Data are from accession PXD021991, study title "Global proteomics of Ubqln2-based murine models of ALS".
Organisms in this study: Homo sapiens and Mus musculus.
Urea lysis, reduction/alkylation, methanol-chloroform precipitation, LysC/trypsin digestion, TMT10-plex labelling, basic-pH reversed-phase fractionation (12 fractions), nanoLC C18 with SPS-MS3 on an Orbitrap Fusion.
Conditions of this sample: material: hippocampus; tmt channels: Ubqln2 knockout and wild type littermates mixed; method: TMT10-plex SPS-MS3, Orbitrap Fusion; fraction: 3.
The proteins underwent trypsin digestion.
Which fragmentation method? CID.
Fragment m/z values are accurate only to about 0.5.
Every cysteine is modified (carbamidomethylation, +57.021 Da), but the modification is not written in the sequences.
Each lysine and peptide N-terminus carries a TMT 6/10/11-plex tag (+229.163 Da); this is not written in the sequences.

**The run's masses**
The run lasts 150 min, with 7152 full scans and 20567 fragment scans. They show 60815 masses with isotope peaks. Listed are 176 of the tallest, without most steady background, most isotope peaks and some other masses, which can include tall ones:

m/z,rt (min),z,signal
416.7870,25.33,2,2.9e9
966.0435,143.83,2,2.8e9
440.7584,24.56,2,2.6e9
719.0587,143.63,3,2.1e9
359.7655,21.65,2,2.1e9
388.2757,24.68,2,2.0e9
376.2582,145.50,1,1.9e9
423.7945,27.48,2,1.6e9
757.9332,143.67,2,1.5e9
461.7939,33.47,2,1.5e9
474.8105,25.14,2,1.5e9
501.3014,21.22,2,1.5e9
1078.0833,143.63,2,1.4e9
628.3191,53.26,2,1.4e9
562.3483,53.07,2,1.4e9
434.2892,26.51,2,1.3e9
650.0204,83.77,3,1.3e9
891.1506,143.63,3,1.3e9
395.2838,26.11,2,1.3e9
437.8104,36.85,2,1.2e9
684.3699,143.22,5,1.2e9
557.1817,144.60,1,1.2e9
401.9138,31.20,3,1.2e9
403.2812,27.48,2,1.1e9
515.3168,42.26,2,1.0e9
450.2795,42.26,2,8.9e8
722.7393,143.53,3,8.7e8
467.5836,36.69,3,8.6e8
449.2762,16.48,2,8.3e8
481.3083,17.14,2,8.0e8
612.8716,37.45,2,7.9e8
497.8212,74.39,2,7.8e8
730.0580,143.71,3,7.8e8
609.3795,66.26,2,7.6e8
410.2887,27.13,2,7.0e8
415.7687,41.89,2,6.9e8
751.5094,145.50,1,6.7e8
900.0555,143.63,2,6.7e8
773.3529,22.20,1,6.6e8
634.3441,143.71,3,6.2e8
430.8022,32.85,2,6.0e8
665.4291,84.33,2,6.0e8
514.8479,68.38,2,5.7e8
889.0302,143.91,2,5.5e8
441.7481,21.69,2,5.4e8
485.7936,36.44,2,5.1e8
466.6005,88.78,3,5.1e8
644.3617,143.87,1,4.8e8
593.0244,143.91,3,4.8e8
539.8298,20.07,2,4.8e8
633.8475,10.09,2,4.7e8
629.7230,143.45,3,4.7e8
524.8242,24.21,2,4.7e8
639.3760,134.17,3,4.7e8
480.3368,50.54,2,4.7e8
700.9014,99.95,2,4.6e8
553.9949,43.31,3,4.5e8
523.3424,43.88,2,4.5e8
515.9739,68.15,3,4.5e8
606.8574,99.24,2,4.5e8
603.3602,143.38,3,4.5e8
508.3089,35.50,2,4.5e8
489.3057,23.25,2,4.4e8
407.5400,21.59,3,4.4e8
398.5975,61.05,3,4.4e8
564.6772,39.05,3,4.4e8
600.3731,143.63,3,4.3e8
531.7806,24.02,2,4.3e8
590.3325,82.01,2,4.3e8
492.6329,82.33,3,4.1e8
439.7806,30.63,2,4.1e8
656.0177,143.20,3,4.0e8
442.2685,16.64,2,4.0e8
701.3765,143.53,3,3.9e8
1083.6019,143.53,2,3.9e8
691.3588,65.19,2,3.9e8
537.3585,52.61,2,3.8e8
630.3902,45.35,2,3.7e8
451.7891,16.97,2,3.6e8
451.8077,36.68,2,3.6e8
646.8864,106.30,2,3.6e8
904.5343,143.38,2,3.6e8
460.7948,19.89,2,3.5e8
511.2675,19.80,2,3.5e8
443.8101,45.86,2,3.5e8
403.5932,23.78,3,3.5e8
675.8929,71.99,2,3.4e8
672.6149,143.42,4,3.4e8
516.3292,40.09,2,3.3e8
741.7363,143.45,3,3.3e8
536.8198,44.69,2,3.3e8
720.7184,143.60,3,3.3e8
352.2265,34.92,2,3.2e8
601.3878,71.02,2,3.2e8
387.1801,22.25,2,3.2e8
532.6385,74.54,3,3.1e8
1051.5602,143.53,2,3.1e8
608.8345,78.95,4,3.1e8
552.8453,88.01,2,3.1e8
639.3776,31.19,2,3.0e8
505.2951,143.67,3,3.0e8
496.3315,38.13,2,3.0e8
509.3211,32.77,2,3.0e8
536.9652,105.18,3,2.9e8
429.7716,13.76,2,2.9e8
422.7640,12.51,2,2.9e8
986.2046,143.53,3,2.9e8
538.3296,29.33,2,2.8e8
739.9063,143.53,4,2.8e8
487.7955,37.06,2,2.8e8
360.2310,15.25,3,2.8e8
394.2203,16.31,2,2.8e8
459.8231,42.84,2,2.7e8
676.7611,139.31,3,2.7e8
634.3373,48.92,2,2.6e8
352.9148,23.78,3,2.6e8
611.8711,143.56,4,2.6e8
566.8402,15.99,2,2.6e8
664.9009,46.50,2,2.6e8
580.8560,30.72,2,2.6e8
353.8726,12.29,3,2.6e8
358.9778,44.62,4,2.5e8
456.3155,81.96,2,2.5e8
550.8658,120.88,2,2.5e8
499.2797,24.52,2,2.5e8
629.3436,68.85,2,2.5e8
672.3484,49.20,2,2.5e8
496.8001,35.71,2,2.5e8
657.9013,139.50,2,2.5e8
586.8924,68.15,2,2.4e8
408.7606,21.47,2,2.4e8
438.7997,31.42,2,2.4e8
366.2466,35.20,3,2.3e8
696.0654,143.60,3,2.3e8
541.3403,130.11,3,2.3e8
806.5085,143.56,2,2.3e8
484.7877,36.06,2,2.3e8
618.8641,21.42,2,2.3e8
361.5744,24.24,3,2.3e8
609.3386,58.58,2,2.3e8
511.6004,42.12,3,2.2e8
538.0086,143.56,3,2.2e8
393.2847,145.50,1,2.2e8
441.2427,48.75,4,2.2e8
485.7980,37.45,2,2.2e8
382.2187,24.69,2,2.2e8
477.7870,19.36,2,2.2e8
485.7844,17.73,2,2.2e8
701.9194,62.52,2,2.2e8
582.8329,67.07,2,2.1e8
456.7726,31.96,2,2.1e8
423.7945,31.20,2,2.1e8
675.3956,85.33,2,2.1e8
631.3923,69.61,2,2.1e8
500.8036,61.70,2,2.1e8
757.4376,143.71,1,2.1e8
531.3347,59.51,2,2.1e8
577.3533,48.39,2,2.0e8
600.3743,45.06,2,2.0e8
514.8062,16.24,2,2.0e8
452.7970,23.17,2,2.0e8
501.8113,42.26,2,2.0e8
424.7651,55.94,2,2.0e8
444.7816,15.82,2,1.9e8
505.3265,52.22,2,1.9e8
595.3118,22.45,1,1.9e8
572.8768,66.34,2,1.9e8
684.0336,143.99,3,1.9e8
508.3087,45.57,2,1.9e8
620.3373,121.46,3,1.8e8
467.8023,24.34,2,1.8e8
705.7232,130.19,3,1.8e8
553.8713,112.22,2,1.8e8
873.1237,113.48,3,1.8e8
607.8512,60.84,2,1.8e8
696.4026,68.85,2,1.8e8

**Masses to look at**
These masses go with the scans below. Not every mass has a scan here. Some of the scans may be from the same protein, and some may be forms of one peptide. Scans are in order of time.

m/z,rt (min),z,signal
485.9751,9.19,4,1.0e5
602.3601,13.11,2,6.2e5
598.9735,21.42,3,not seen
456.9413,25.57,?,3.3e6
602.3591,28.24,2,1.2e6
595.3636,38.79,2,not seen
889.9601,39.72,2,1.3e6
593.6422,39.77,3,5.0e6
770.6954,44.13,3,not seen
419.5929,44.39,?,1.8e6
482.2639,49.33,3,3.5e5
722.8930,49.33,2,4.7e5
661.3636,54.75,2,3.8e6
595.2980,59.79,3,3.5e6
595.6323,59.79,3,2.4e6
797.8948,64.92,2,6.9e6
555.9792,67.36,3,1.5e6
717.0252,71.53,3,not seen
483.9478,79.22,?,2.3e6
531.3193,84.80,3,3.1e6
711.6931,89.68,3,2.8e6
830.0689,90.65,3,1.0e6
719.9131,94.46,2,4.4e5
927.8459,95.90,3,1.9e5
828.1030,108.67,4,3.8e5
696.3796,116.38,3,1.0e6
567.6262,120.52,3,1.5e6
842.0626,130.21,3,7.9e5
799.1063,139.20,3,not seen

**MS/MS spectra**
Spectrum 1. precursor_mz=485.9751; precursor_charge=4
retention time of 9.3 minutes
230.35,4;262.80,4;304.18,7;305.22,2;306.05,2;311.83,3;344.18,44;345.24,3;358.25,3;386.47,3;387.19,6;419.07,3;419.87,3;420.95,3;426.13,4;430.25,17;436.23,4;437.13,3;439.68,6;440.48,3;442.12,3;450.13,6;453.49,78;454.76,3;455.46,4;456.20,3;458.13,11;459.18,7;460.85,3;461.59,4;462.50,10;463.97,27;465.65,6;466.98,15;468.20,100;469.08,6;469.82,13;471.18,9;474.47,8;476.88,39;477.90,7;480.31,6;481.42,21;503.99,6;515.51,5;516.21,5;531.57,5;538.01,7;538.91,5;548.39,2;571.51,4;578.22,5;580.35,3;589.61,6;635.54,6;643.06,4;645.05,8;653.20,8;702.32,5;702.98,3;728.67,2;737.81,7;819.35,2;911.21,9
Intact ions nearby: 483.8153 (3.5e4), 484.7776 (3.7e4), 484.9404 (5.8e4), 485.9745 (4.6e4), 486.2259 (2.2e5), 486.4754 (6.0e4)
Marked peaks: 466.98 [y(3)] | 538.01 [y(4)] | 653.20 [y(5)] | 911.21 [y(7)] | 458.13 [b(5)^2] | 344.18 [b(6)^3] | 645.05 [b(8)^2] | 430.25 [b(8)^3] | 481.42 [parent-18^4]
Interpretation: RDREEDEEDAYER, probability 0.99

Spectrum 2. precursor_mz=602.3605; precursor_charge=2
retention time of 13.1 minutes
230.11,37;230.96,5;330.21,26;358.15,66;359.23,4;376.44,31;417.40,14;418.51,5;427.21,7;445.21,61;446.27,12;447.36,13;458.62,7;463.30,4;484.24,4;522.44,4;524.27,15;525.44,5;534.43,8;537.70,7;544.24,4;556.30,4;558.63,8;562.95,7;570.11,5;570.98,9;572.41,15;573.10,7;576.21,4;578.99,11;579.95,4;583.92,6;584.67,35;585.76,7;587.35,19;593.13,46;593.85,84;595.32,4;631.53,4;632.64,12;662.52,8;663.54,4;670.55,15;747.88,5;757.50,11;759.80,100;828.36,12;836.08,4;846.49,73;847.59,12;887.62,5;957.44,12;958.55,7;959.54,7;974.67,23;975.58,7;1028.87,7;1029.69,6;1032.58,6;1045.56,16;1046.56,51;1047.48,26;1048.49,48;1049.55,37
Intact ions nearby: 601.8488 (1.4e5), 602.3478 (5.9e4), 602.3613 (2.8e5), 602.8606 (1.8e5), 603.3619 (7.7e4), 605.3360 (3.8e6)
Marked peaks: 376.44 [y(1)] | 447.36 [y(2)] | 534.43 [y(3)] | 662.52 [y(4)] | 759.80 [y(5)] | 846.49 [y(6)] | 358.15 [b(1)] | 445.21 [b(2)] | 670.55 [b(4)] | 757.50 [b(5)] | 828.36 [b(6)] | 427.21 [b(2)-18] | 524.27 [b(3)-18] | 330.21 [a(1)] | 417.40 [a(2)] | 593.85 [parent-18^2] | 446.27 [b(2)+i] | 663.54 [y(4)+i] | 847.59 [y(6)+i]
Interpretation: QSPQSAK, probability 0.98

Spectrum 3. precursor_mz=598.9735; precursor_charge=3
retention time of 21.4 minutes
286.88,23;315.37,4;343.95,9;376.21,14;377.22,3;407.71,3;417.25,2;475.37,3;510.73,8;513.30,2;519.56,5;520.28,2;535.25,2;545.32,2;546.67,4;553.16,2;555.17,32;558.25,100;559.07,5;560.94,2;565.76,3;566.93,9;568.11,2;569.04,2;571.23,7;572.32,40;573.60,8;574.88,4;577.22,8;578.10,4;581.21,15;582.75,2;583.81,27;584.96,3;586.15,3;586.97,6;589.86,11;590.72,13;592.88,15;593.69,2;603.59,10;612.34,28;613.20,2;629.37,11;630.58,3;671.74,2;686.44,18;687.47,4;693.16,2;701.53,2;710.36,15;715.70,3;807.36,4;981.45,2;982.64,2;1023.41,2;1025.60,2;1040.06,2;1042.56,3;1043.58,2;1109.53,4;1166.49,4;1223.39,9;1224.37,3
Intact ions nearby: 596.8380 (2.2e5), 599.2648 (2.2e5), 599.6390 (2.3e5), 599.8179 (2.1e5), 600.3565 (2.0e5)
Marked peaks: 376.21 [y(1)] | 475.37 [y(2)] | 572.32 [y(3)] | 286.88 [y(3)^2] | 629.37 [y(4)] | 686.44 [y(5)] | 343.95 [y(5)^2] | 407.71 [y(7)^2] | 693.16 [b(4)] | 807.36 [b(5)] | 981.45 [b(7)] | 1109.53 [b(9)] | 555.17 [b(9)^2] | 1166.49 [b(10)] | 583.81 [b(10)^2] | 1223.39 [b(11)] | 510.73 [b(8)-18^2] | 612.34 [b(11)^2 or y(4)-17] | 710.36 [b(13)^2 or y(13)^2] | 592.88 [parent-18^3] | 687.47 [y(5)+i] | 1224.37 [b(11)+i]
Interpretation: M[+15.9949]NDSNSSGAGGPVK, probability 0.99

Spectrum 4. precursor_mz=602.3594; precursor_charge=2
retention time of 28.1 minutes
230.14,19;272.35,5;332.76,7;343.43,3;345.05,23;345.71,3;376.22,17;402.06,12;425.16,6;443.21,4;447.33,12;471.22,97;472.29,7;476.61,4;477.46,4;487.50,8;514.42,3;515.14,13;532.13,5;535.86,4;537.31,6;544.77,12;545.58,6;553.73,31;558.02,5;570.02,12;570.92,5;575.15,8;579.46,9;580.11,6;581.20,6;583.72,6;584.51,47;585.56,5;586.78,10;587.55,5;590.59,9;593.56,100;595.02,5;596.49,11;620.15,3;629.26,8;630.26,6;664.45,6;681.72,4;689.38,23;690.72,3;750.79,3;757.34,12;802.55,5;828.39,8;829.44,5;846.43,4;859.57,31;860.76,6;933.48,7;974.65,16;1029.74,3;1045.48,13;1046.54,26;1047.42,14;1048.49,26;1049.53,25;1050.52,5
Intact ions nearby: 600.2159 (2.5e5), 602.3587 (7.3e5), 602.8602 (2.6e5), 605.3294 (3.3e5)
Marked peaks: 376.22 [y(1)] | 447.33 [y(2)] | 575.15 [y(3)] | 689.38 [y(4)] | 802.55 [y(5)] | 859.57 [y(6)] | 345.05 [b(1)] | 402.06 [b(2)] | 515.14 [b(3)] | 629.26 [b(4)] | 757.34 [b(5)] | 828.39 [b(6)] | 593.56 [parent-18^2] | 829.44 [b(6)+i] | 860.76 [y(6)+i]
Interpretation: DGLNQAK, probability 0.99

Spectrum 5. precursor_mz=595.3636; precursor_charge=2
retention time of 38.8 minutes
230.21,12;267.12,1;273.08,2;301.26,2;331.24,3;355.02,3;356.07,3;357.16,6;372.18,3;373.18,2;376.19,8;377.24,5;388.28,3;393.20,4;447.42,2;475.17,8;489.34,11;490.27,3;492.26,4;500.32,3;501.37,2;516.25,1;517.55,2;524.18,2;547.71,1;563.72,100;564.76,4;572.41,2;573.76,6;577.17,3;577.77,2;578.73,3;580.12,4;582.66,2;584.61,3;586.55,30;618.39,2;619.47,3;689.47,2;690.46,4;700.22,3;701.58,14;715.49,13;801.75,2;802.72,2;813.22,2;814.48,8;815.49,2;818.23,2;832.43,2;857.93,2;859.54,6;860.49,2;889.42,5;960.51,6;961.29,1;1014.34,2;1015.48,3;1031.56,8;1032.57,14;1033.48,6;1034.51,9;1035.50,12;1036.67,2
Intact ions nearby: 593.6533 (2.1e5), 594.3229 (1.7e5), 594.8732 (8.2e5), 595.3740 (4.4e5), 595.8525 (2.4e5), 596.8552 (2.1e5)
Marked peaks: 376.19 [y(1)] | 489.34 [y(2)] | 618.39 [y(3)] | 715.49 [y(4)] | 859.54 [y(6)] | 331.24 [b(1)] | 388.28 [b(2)] | 475.17 [b(3)] | 701.58 [b(5)] | 814.48 [b(6)] | 586.55 [parent-18^2] | 490.27 [y(2)+i] | 815.49 [b(6)+i] | 860.49 [y(6)+i]
Interpretation: TGSPELK, probability 0.80 or TGSPEIK, probability 0.15

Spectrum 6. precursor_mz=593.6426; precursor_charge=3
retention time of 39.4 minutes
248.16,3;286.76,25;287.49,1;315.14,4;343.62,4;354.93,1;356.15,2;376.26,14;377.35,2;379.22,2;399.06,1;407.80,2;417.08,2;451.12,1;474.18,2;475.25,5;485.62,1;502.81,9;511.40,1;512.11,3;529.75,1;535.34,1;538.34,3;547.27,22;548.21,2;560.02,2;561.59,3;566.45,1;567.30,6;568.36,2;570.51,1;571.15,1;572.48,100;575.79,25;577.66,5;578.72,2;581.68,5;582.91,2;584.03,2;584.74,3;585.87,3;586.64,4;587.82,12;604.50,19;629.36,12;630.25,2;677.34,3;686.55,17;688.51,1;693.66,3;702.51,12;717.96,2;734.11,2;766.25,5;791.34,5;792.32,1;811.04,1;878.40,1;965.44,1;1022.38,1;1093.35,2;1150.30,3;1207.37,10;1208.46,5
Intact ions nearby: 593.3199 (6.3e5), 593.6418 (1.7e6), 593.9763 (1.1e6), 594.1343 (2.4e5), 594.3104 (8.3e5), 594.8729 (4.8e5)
Compared with scan 3, the neutral mass is about 15.99 Da lighter. The peaks in common include scan 3's y(1), y(3), y(3)^2, y(4), y(5), y(5)^2 and y(7)^2. Shifted by that mass, divided by the ion's charge: that scan's b(4) to 677.34, b(5) to 791.34, b(9) to 1093.35, b(9)^2 to 547.27, b(10) to 1150.30.
Marked peaks: 376.26 [y(1)] | 572.48 [y(3)] | 286.76 [y(3)^2] | 629.36 [y(4)] | 315.14 [y(4)^2] | 686.55 [y(5)] | 343.62 [y(5)^2] | 407.80 [y(7)^2] | 677.34 [b(4)] | 791.34 [b(5)] | 1093.35 [b(9)] | 547.27 [b(9)^2] | 1150.30 [b(10)] | 575.79 [b(10)^2] | 1207.37 [b(11)] | 604.50 [b(11)^2] | 702.51 [b(13)^2] | 502.81 [b(8)-18^2] | 538.34 [b(9)-18^2] | 587.82 [parent-18^3] | 377.35 [y(1)+i] | 630.25 [y(4)+i] | 792.32 [b(5)+i] | 1208.46 [b(11)+i]
Interpretation: MNDSNSSGAGGPVK, probability 0.99

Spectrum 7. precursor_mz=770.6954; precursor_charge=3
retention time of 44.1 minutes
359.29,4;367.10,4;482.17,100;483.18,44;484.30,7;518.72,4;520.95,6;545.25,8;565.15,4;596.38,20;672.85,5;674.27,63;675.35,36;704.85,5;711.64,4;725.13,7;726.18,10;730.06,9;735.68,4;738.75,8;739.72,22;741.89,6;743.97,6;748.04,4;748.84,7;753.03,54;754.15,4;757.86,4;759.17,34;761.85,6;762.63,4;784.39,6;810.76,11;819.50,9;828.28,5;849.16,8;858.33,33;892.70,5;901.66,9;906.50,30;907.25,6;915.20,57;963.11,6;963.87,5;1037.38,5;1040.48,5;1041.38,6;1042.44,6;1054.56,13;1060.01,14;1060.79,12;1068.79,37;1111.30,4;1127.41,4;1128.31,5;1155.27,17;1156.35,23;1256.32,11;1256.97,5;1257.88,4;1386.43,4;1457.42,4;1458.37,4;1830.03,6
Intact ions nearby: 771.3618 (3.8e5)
Marked peaks: 482.17 [y(4)] | 596.38 [y(5)] | 1054.56 [y(9)] | 741.89 [y(13)^2] | 359.29 [b(1)] | 545.25 [b(3)] | 674.27 [b(4)] | 828.28 [b(6)] | 1040.48 [b(8)] | 1127.41 [b(9)] | 1256.32 [b(10)] | 1457.42 [b(12)] | 858.33 [b(14)^2] | 915.20 [b(15)^2] | 1068.79 [b(18)^2] | 518.72 [y(9)-18^2] | 784.39 [b(13)-18^2] | 483.18 [y(4)+i] | 675.35 [b(4)+i] | 1458.37 [b(12)+i]
Interpretation: EGEEPGPDSENSQENPPLR, probability 0.99

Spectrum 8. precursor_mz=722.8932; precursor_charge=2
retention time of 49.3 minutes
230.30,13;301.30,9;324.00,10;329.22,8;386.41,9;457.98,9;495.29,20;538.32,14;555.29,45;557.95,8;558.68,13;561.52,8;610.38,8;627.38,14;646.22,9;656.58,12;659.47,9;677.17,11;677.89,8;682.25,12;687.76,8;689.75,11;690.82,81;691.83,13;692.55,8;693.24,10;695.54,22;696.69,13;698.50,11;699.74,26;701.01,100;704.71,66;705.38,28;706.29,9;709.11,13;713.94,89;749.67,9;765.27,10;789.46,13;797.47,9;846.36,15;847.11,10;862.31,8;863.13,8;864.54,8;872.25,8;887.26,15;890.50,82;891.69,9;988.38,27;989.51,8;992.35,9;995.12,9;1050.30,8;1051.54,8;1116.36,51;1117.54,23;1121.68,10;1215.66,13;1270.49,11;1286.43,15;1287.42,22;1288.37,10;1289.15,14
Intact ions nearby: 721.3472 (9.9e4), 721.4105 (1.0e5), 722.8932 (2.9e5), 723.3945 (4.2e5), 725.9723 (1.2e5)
Marked peaks: 457.98 [y(4)] | 555.29 [y(5)] | 887.26 [y(8)] | 988.38 [y(9)] | 1116.36 [y(11)] | 329.22 [b(1)] | 386.41 [b(2)] | 789.46 [b(6)] | 890.50 [b(7)] | 1270.49 [b(11)] | 538.32 [y(5)-17] | 872.25 [b(7)-18] | 301.30 [a(1)] | 713.94 [parent-18^2] | 891.69 [b(7)+i] | 989.51 [y(9)+i] | 1117.54 [y(11)+i]
Interpretation: VGATCATPPSVR, probability 0.99

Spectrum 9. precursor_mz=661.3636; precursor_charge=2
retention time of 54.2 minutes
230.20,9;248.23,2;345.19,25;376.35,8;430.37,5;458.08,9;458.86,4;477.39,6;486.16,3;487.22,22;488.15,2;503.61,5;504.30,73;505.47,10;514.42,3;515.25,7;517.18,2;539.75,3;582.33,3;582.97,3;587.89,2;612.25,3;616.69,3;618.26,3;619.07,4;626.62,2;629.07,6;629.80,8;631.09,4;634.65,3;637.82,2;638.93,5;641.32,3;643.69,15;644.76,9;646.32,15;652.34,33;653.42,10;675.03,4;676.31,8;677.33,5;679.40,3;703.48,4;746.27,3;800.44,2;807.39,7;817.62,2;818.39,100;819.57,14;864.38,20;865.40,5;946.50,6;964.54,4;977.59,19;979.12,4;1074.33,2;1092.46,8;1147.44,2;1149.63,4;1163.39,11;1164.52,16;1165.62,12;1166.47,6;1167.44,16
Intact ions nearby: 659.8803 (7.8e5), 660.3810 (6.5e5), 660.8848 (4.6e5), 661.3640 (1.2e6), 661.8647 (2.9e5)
Marked peaks: 376.35 [y(1)] | 504.30 [y(2)] | 676.31 [y(4)] | 807.39 [y(5)] | 864.38 [y(6)] | 977.59 [y(7)] | 345.19 [b(1)] | 458.08 [b(2)] | 515.25 [b(3)] | 646.32 [b(4)] | 703.48 [b(5)] | 818.39 [b(6)] | 946.50 [b(7)] | 800.44 [b(6)-18] | 430.37 [a(2)] | 487.22 [a(3) or y(2)-17] | 652.34 [parent-18^2] | 505.47 [y(2)+i] | 819.57 [b(6)+i] | 865.40 [y(6)+i]
Interpretation: DLGMGDQK, probability 0.99

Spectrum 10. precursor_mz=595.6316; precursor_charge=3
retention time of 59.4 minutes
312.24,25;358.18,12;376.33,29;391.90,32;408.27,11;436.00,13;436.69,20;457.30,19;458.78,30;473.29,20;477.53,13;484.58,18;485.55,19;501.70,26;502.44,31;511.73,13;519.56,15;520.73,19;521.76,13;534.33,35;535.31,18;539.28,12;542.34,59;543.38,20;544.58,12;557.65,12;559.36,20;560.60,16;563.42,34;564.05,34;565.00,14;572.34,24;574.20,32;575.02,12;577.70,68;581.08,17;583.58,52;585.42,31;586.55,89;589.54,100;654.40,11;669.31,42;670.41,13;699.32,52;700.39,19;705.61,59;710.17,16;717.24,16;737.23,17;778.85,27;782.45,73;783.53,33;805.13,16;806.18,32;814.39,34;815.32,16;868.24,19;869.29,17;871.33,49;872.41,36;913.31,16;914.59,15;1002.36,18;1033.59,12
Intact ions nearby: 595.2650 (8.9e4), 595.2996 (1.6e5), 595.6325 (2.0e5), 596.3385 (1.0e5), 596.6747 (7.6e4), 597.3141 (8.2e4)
Marked peaks: 312.24 [y(2)] | 539.28 [y(4)] | 654.40 [y(5)] | 814.39 [y(6)] | 871.33 [y(7)] | 1002.36 [y(8)] | 501.70 [y(8)^2] | 586.55 [y(10)^2] | 669.31 [b(5)] | 782.45 [b(6)] | 913.31 [b(7)] | 457.30 [b(7)^2] | 737.23 [b(12)^2] | 391.90 [y(10)^3 or b(6)^2] | 589.54 [parent-18^3] | 670.41 [b(5)+i] | 783.53 [b(6)+i] | 815.32 [y(6)+i]
Interpretation: STPPGLMGCDNIHR selected as M+1, probability 0.99

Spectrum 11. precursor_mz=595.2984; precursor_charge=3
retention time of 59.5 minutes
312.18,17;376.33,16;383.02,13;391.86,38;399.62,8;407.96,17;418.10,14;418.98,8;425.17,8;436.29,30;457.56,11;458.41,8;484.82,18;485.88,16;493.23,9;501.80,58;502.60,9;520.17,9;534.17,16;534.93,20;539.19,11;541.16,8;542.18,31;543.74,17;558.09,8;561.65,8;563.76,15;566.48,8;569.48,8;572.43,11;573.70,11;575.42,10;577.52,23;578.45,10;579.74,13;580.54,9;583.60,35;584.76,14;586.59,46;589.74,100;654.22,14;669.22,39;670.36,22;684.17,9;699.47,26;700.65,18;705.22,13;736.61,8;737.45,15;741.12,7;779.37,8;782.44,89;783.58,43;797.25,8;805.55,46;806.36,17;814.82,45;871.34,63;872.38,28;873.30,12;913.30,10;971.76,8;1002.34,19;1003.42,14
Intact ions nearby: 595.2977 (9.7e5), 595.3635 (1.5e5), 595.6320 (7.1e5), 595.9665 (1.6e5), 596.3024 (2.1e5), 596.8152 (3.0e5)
Marked peaks: 312.18 [y(2)] | 425.17 [y(3)] | 539.19 [y(4)] | 654.22 [y(5)] | 871.34 [y(7)] | 436.29 [y(7)^2] | 1002.34 [y(8)] | 501.80 [y(8)^2] | 586.59 [y(10)^2] | 669.22 [b(5)] | 782.44 [b(6)] | 805.55 [b(13)^2] | 797.25 [y(6)-17] | 391.86 [y(10)^3 or b(6)^2] | 670.36 [b(5)+i] | 783.58 [b(6)+i] | 872.38 [y(7)+i] | 1003.42 [y(8)+i]
Interpretation: STPPGLMGCDNIHR, probability 0.99

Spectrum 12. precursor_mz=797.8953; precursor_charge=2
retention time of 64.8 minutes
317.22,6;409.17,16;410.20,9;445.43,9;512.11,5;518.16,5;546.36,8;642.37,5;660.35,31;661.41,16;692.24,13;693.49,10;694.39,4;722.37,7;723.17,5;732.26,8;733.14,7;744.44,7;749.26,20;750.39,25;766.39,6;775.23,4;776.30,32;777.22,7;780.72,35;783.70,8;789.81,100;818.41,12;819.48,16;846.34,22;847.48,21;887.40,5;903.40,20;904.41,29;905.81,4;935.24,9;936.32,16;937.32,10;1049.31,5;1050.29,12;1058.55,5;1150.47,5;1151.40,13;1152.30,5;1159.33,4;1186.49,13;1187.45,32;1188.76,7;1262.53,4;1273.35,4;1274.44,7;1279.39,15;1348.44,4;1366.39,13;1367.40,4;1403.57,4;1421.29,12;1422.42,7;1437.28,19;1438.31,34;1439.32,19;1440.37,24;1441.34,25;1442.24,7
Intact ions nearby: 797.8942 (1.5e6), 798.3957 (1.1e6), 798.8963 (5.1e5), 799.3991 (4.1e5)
Marked peaks: 409.17 [y(3)] | 692.24 [y(6)] | 749.26 [y(7)] | 935.24 [y(8)] | 1049.31 [y(9)] | 1150.47 [y(10)] | 317.22 [b(1)] | 546.36 [b(3)] | 660.35 [b(4)] | 846.34 [b(5)] | 903.40 [b(6)] | 1186.49 [b(9)] | 732.26 [y(7)-17] | 642.37 [b(4)-18] | 1403.57 [b(11)-17] | 518.16 [a(3)] | 818.41 [a(5)] | 789.81 [parent-17^2] | 661.41 [b(4)+i]
Interpretation: SQTNWGPGESFR, probability 0.99

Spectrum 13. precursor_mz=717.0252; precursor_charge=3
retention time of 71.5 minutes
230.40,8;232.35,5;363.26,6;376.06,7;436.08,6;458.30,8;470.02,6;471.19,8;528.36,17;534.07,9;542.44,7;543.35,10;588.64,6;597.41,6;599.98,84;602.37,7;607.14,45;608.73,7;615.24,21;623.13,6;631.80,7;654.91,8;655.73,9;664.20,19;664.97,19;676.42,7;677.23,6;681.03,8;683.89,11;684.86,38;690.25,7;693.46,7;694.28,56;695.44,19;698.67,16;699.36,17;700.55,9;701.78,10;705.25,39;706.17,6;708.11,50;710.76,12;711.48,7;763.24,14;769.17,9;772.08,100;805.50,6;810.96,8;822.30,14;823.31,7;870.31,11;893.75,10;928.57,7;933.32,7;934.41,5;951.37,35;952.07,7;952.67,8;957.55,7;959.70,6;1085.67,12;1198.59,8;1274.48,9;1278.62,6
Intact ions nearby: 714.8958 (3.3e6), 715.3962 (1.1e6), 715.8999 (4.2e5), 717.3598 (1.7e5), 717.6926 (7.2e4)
Marked peaks: 363.26 [y(3)] | 607.14 [y(5)] | 694.28 [y(6)] | 822.30 [y(7)] | 951.37 [y(8)] | 528.36 [b(3)] | 615.24 [b(4)] | 769.17 [b(6)] | 870.31 [b(7)] | 957.55 [b(8)] | 1085.67 [b(9)] | 543.35 [b(9)^2] | 1198.59 [b(10)] | 599.98 [b(10)^2] | 664.20 [b(11)^2] | 772.08 [b(13)^2] | 893.75 [b(15)^2] | 959.70 [b(16)^2] | 933.32 [y(8)-18] | 695.44 [y(6)+i] | 823.31 [y(7)+i]
Interpretation: GIQSPGTSQIEQSPM[+15.9949]MGR, probability 0.80 or GIQSPGTSQIEQSPMM[+15.9949]GR, probability 0.15

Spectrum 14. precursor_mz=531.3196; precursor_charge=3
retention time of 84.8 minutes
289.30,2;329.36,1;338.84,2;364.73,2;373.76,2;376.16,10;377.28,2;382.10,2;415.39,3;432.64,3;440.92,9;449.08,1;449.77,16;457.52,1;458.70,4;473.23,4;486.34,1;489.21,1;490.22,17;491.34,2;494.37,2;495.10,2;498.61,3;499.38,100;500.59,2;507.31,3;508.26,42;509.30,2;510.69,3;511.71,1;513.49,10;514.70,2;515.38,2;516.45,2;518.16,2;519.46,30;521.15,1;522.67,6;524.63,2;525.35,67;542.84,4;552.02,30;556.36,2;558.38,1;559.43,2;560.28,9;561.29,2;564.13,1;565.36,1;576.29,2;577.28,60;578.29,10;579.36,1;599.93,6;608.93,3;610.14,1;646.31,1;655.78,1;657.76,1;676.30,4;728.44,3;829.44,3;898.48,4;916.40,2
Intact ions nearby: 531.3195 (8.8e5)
Marked peaks: 376.16 [y(1)] | 490.22 [y(2)] | 577.28 [y(3)] | 676.30 [y(4)] | 382.10 [y(5)^2] | 432.64 [y(6)^2] | 728.44 [b(5)] | 829.44 [b(6)] | 415.39 [b(6)^2] | 916.40 [b(7)] | 458.70 [b(7)^2] | 508.26 [b(8)^2] | 552.02 [b(9)^2] | 608.93 [b(10)^2] | 473.23 [y(2)-17] | 560.28 [y(3)-17] | 898.48 [b(7)-18] | 449.77 [b(7)-18^2] | 499.38 [b(8)-18^2] | 525.35 [parent-18^3] | 377.28 [y(1)+i] | 491.34 [y(2)+i] | 561.29 [y(3)-17+i] | 578.29 [y(3)+i]
Interpretation: LTNVATSVSNK, probability 0.99

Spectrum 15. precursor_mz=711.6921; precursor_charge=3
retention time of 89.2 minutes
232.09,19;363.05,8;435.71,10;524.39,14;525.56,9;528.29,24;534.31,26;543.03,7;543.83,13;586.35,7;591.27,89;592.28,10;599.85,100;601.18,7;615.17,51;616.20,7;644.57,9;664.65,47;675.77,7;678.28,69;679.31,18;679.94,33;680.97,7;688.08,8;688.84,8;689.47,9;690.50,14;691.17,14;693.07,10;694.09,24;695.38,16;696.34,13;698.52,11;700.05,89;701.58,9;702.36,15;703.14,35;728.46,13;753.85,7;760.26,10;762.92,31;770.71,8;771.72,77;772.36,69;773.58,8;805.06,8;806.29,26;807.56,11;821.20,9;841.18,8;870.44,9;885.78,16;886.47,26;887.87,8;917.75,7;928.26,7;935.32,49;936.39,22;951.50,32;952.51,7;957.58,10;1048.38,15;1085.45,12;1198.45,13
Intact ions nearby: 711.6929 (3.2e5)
Marked peaks: 232.09 [y(2)] | 363.05 [y(3)] | 591.27 [y(5)] | 678.28 [y(6)] | 806.29 [y(7)] | 935.32 [y(8)] | 1048.38 [y(9)] | 760.26 [y(14)^2] | 528.29 [b(3)] | 615.17 [b(4)] | 870.44 [b(7)] | 957.58 [b(8)] | 1085.45 [b(9)] | 599.85 [b(10)^2] | 664.65 [b(11)^2] | 728.46 [b(12)^2] | 771.72 [b(13)^2] | 885.78 [b(15)^2] | 951.50 [b(16)^2] | 702.36 [y(13)-18^2] | 695.38 [b(5)-17] | 534.31 [b(9)-18^2] | 762.92 [b(13)-18^2] | 592.28 [y(5)+i] | 616.20 [b(4)+i] | 679.31 [y(6)+i] | 936.39 [y(8)+i]
Interpretation: GIQSPGTSQIEQSPMMGR, probability 0.99

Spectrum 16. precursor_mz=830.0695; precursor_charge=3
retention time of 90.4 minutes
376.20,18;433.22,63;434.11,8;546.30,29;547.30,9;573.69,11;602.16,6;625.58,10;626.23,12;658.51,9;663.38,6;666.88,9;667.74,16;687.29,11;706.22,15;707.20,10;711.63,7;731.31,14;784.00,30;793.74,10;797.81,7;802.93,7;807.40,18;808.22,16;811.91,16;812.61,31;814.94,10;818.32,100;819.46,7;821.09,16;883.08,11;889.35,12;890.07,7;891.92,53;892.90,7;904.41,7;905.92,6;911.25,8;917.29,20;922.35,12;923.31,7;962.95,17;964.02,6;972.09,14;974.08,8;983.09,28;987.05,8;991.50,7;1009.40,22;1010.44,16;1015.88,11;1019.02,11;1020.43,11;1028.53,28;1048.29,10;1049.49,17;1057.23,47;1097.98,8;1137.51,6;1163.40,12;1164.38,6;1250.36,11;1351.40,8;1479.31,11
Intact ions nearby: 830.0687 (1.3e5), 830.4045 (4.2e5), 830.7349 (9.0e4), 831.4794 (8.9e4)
Marked peaks: 376.20 [y(1)] | 433.22 [y(2)] | 546.30 [y(3)] | 706.22 [y(4)] | 807.40 [y(5)] | 922.35 [y(6)] | 1009.40 [y(7)] | 1137.51 [y(8)] | 663.38 [y(10)^2] | 687.29 [b(4)] | 818.32 [b(5)] | 889.35 [b(6)] | 1049.49 [b(7)] | 1163.40 [b(8)] | 1250.36 [b(9)] | 626.23 [b(9)^2] | 1351.40 [b(10)] | 784.00 [b(12)^2] | 891.92 [b(14)^2] | 972.09 [b(15)^2] | 1028.53 [b(16)^2] | 1057.23 [b(17)^2] | 904.41 [y(6)-18] | 991.50 [y(7)-18] | 731.31 [b(11)-18^2] | 962.95 [b(15)-18^2] | 434.11 [y(2)+i] | 547.30 [y(3)+i] | 819.46 [b(5)+i] | 923.31 [y(6)+i] | 1010.44 [y(7)+i] | 1164.38 [b(8)+i]
Interpretation: TELNMACNSTQSDTCLGK, probability 0.99

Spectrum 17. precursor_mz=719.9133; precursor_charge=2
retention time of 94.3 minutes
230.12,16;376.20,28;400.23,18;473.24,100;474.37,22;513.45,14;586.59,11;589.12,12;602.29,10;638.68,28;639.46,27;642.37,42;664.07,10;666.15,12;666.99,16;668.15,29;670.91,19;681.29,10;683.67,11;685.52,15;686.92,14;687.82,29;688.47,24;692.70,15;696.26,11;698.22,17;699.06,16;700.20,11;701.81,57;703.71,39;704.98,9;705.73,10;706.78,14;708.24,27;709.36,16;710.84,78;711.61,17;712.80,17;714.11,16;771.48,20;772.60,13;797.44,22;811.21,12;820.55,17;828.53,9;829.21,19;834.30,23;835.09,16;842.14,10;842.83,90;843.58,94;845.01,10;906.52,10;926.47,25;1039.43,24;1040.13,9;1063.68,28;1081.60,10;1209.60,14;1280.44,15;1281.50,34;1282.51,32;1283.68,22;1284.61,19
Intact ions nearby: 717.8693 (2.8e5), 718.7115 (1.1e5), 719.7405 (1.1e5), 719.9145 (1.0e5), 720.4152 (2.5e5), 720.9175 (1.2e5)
Marked peaks: 376.20 [y(1)] | 668.15 [y(3)] | 797.44 [y(4)] | 926.47 [y(5)] | 1039.43 [y(6)] | 400.23 [b(2)] | 513.45 [b(3)] | 642.37 [b(4)] | 771.48 [b(5)] | 1063.68 [b(7)] | 710.84 [parent-18^2]
Interpretation: GILEEYEK, probability 0.95

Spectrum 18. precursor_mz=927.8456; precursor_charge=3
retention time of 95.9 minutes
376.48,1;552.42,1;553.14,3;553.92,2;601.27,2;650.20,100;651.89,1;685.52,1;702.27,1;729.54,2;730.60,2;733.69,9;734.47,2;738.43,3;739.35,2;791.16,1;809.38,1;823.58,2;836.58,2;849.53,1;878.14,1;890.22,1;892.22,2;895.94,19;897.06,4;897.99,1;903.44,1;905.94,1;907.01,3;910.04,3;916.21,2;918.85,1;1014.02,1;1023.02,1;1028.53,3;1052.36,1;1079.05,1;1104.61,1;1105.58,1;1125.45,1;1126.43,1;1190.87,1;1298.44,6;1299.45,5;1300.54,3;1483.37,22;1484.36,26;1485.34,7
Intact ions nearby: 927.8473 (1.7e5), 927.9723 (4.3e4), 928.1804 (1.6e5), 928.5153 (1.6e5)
Marked peaks: 738.43 [y(5)] | 1298.44 [y(11)] | 650.20 [y(11)^2] | 1028.53 [b(10)] | 1483.37 [b(15)] | 733.69 [b(15)-18^2 or b(15)-17^2] | 739.35 [y(5)+i] | 1299.45 [y(11)+i]
Interpretation: GPVAGTGASTPEGTAPPPPTAPAPPK, probability 0.90

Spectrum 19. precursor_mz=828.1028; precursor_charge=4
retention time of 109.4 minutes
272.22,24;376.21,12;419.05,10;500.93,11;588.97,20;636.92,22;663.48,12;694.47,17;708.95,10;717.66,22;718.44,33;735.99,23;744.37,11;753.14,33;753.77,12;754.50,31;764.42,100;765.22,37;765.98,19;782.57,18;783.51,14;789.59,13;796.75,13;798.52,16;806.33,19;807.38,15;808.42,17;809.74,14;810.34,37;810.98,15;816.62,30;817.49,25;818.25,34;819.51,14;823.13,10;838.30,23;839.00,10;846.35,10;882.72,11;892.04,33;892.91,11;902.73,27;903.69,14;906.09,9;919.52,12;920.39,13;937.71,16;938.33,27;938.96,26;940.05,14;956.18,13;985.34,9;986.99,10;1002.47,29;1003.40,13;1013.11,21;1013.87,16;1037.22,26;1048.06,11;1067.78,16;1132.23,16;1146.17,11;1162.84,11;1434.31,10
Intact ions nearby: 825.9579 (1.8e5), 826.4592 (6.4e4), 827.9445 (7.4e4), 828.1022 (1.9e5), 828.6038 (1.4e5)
Marked peaks: 272.22 [y(2)] | 735.99 [y(12)^2] | 764.42 [y(13)^2] | 838.30 [y(14)^2] | 902.73 [y(15)^2] | 938.33 [y(16)^2] | 1002.47 [y(17)^2] | 1162.84 [b(18)^2]
Interpretation: EN[+0.9840]GEEEEEEEAEFGEEDLFHQQGDPR selected as M+1, probability 0.45

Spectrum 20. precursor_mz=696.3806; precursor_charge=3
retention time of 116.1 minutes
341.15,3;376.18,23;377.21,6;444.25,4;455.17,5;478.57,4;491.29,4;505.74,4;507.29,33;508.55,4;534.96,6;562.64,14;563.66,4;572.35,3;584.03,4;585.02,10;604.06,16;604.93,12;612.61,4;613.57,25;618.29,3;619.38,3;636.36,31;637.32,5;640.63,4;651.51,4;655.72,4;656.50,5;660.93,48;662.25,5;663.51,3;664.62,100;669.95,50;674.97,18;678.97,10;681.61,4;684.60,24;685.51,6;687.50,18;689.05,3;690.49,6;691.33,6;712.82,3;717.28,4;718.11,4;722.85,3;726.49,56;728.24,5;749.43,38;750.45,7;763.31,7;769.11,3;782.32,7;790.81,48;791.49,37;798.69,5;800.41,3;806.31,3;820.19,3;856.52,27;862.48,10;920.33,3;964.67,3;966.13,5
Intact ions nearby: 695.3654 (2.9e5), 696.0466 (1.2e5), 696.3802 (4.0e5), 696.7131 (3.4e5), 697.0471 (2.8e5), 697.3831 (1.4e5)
Marked peaks: 376.18 [y(1)] | 507.29 [y(2)] | 636.36 [y(3)] | 749.43 [y(4)] | 862.48 [y(5)] | 505.74 [b(7)^2] | 562.64 [b(8)^2] | 613.57 [b(9)^2] | 669.95 [b(10)^2] | 726.49 [b(11)^2] | 790.81 [b(12)^2] | 856.52 [b(13)^2] | 618.29 [y(3)-18] | 660.93 [b(10)-18^2] | 377.21 [y(1)+i] | 637.32 [y(3)+i] | 750.45 [y(4)+i]
Interpretation: ANHEIDTNTLLEMK, probability 0.99

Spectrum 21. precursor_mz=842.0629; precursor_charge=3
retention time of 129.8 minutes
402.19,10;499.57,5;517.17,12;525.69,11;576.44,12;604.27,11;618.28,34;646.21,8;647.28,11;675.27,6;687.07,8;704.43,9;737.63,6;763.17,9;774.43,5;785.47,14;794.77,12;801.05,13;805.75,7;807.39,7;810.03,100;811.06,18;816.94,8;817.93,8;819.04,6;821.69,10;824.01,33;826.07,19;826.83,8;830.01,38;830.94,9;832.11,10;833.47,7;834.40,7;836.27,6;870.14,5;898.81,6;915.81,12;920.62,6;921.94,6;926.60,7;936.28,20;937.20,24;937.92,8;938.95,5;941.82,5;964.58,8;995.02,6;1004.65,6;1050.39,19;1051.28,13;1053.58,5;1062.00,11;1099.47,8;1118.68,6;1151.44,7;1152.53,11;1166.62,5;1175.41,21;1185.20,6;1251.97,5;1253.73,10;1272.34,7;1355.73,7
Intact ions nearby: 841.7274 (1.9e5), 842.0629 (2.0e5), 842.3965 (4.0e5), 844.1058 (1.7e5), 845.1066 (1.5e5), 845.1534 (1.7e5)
Marked peaks: 402.19 [y(4)] | 604.27 [y(6)] | 675.27 [y(7)] | 936.28 [y(9)] | 1099.47 [y(10)] | 687.07 [y(13)^2] | 937.20 [b(6)] | 1050.39 [b(7)] | 525.69 [b(7)^2] | 1151.44 [b(8)] | 794.77 [b(12)^2] | 1175.41 [b(20)^2] | 646.21 [b(10)-18^2] | 517.17 [y(5) or b(3)] | 785.47 [b(12)-18^2 or y(15)-17^2] | 1051.28 [b(7)+i]
Interpretation: GETCFLLTTGDYTCASDGGIR selected as M+1, probability 0.99

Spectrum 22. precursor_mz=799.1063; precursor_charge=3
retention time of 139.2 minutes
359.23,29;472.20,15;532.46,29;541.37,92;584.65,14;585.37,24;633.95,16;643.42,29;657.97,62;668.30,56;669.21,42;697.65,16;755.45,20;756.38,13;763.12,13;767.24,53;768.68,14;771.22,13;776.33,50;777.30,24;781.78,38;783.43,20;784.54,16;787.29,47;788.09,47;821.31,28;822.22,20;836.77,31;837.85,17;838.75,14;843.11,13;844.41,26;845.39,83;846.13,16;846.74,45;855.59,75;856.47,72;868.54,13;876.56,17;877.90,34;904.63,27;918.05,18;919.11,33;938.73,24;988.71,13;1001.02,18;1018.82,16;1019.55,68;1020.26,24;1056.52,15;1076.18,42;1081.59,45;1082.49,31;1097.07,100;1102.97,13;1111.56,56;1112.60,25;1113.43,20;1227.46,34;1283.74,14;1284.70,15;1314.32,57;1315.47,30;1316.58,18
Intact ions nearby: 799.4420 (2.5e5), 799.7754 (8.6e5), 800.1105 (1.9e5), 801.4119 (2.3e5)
Marked peaks: 359.23 [y(3)] | 472.20 [y(4)] | 668.30 [y(6)] | 755.45 [y(7)] | 856.47 [y(8)] | 1081.59 [y(10)] | 541.37 [y(10)^2] | 584.65 [y(11)^2] | 1283.74 [y(12)] | 776.33 [y(15)^2] | 643.42 [b(4)] | 845.39 [b(6)] | 1227.46 [b(10)] | 657.97 [b(11)^2] | 821.31 [b(14)^2] | 1018.82 [b(18)^2] | 1111.56 [b(20)^2] | 1082.49 [y(10)+i]
Interpretation: NSVLSDPGLDSPQTSPVILAR, probability 0.99

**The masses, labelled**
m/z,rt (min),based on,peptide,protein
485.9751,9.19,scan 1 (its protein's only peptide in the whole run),RDREEDEEDAYER,Rbm25 (rests on one peptide)
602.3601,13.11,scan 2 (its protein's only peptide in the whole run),QSPQSAK,Vstm2a (rests on one peptide)
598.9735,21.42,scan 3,M[+15.9949]NDSNSSGAGGPVK,Rab8b
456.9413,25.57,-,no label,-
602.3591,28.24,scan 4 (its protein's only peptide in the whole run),DGLNQAK,Wapl (rests on one peptide)
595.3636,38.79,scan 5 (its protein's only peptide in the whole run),TGSPELK (I or L uncertain),Dcps (or a close relative) (rests on one peptide)
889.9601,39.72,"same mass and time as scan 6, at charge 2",MNDSNSSGAGGPVK,Rab8b
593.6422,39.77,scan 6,MNDSNSSGAGGPVK,Rab8b
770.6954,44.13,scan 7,EGEEPGPDSENSQENPPLR,Madd
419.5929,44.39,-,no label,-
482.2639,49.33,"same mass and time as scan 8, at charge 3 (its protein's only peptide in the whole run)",VGATCATPPSVR,Chadl (rests on one peptide)
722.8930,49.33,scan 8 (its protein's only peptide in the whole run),VGATCATPPSVR,Chadl (rests on one peptide)
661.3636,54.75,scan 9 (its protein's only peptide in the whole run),DLGMGDQK,Slc9a7 (rests on one peptide)
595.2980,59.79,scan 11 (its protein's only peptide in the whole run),STPPGLMGCDNIHR,Arhgap32 (rests on one peptide)
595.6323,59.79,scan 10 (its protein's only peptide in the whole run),STPPGLMGCDNIHR selected as M+1,Arhgap32 (rests on one peptide)
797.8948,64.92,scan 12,SQTNWGPGESFR,Lmnb2
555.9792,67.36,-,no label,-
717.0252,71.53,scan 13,GIQSPGTSQIEQSPM[+15.9949]MGR (site uncertain),Synpo
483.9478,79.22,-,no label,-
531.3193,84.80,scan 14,LTNVATSVSNK,Slc32a1
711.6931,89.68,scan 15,GIQSPGTSQIEQSPMMGR,Synpo
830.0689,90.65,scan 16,TELNMACNSTQSDTCLGK,Kcnc2
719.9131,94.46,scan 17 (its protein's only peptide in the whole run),GILEEYEK,Rgs9 (rests on one peptide)
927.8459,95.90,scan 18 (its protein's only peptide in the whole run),GPVAGTGASTPEGTAPPPPTAPAPPK,Smg9 (rests on one peptide)
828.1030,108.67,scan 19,EN[+0.9840]GEEEEEEEAEFGEEDLFHQQGDPR selected as M+1 (only a guess),"Lmnb2, if the peptide is right"
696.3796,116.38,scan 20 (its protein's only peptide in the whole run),ANHEIDTNTLLEMK,Dzank1 (rests on one peptide)
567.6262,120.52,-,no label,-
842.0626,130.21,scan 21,GETCFLLTTGDYTCASDGGIR selected as M+1,Kcnc2
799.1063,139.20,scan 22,NSVLSDPGLDSPQTSPVILAR,Arhgef11

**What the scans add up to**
- Scans 16 and 21: 2 peptides of Voltage-gated potassium channel KCNC2 (Kcnc2, Q14B80). These scans cover residues 515-532 and 576-596 of its 642 residues.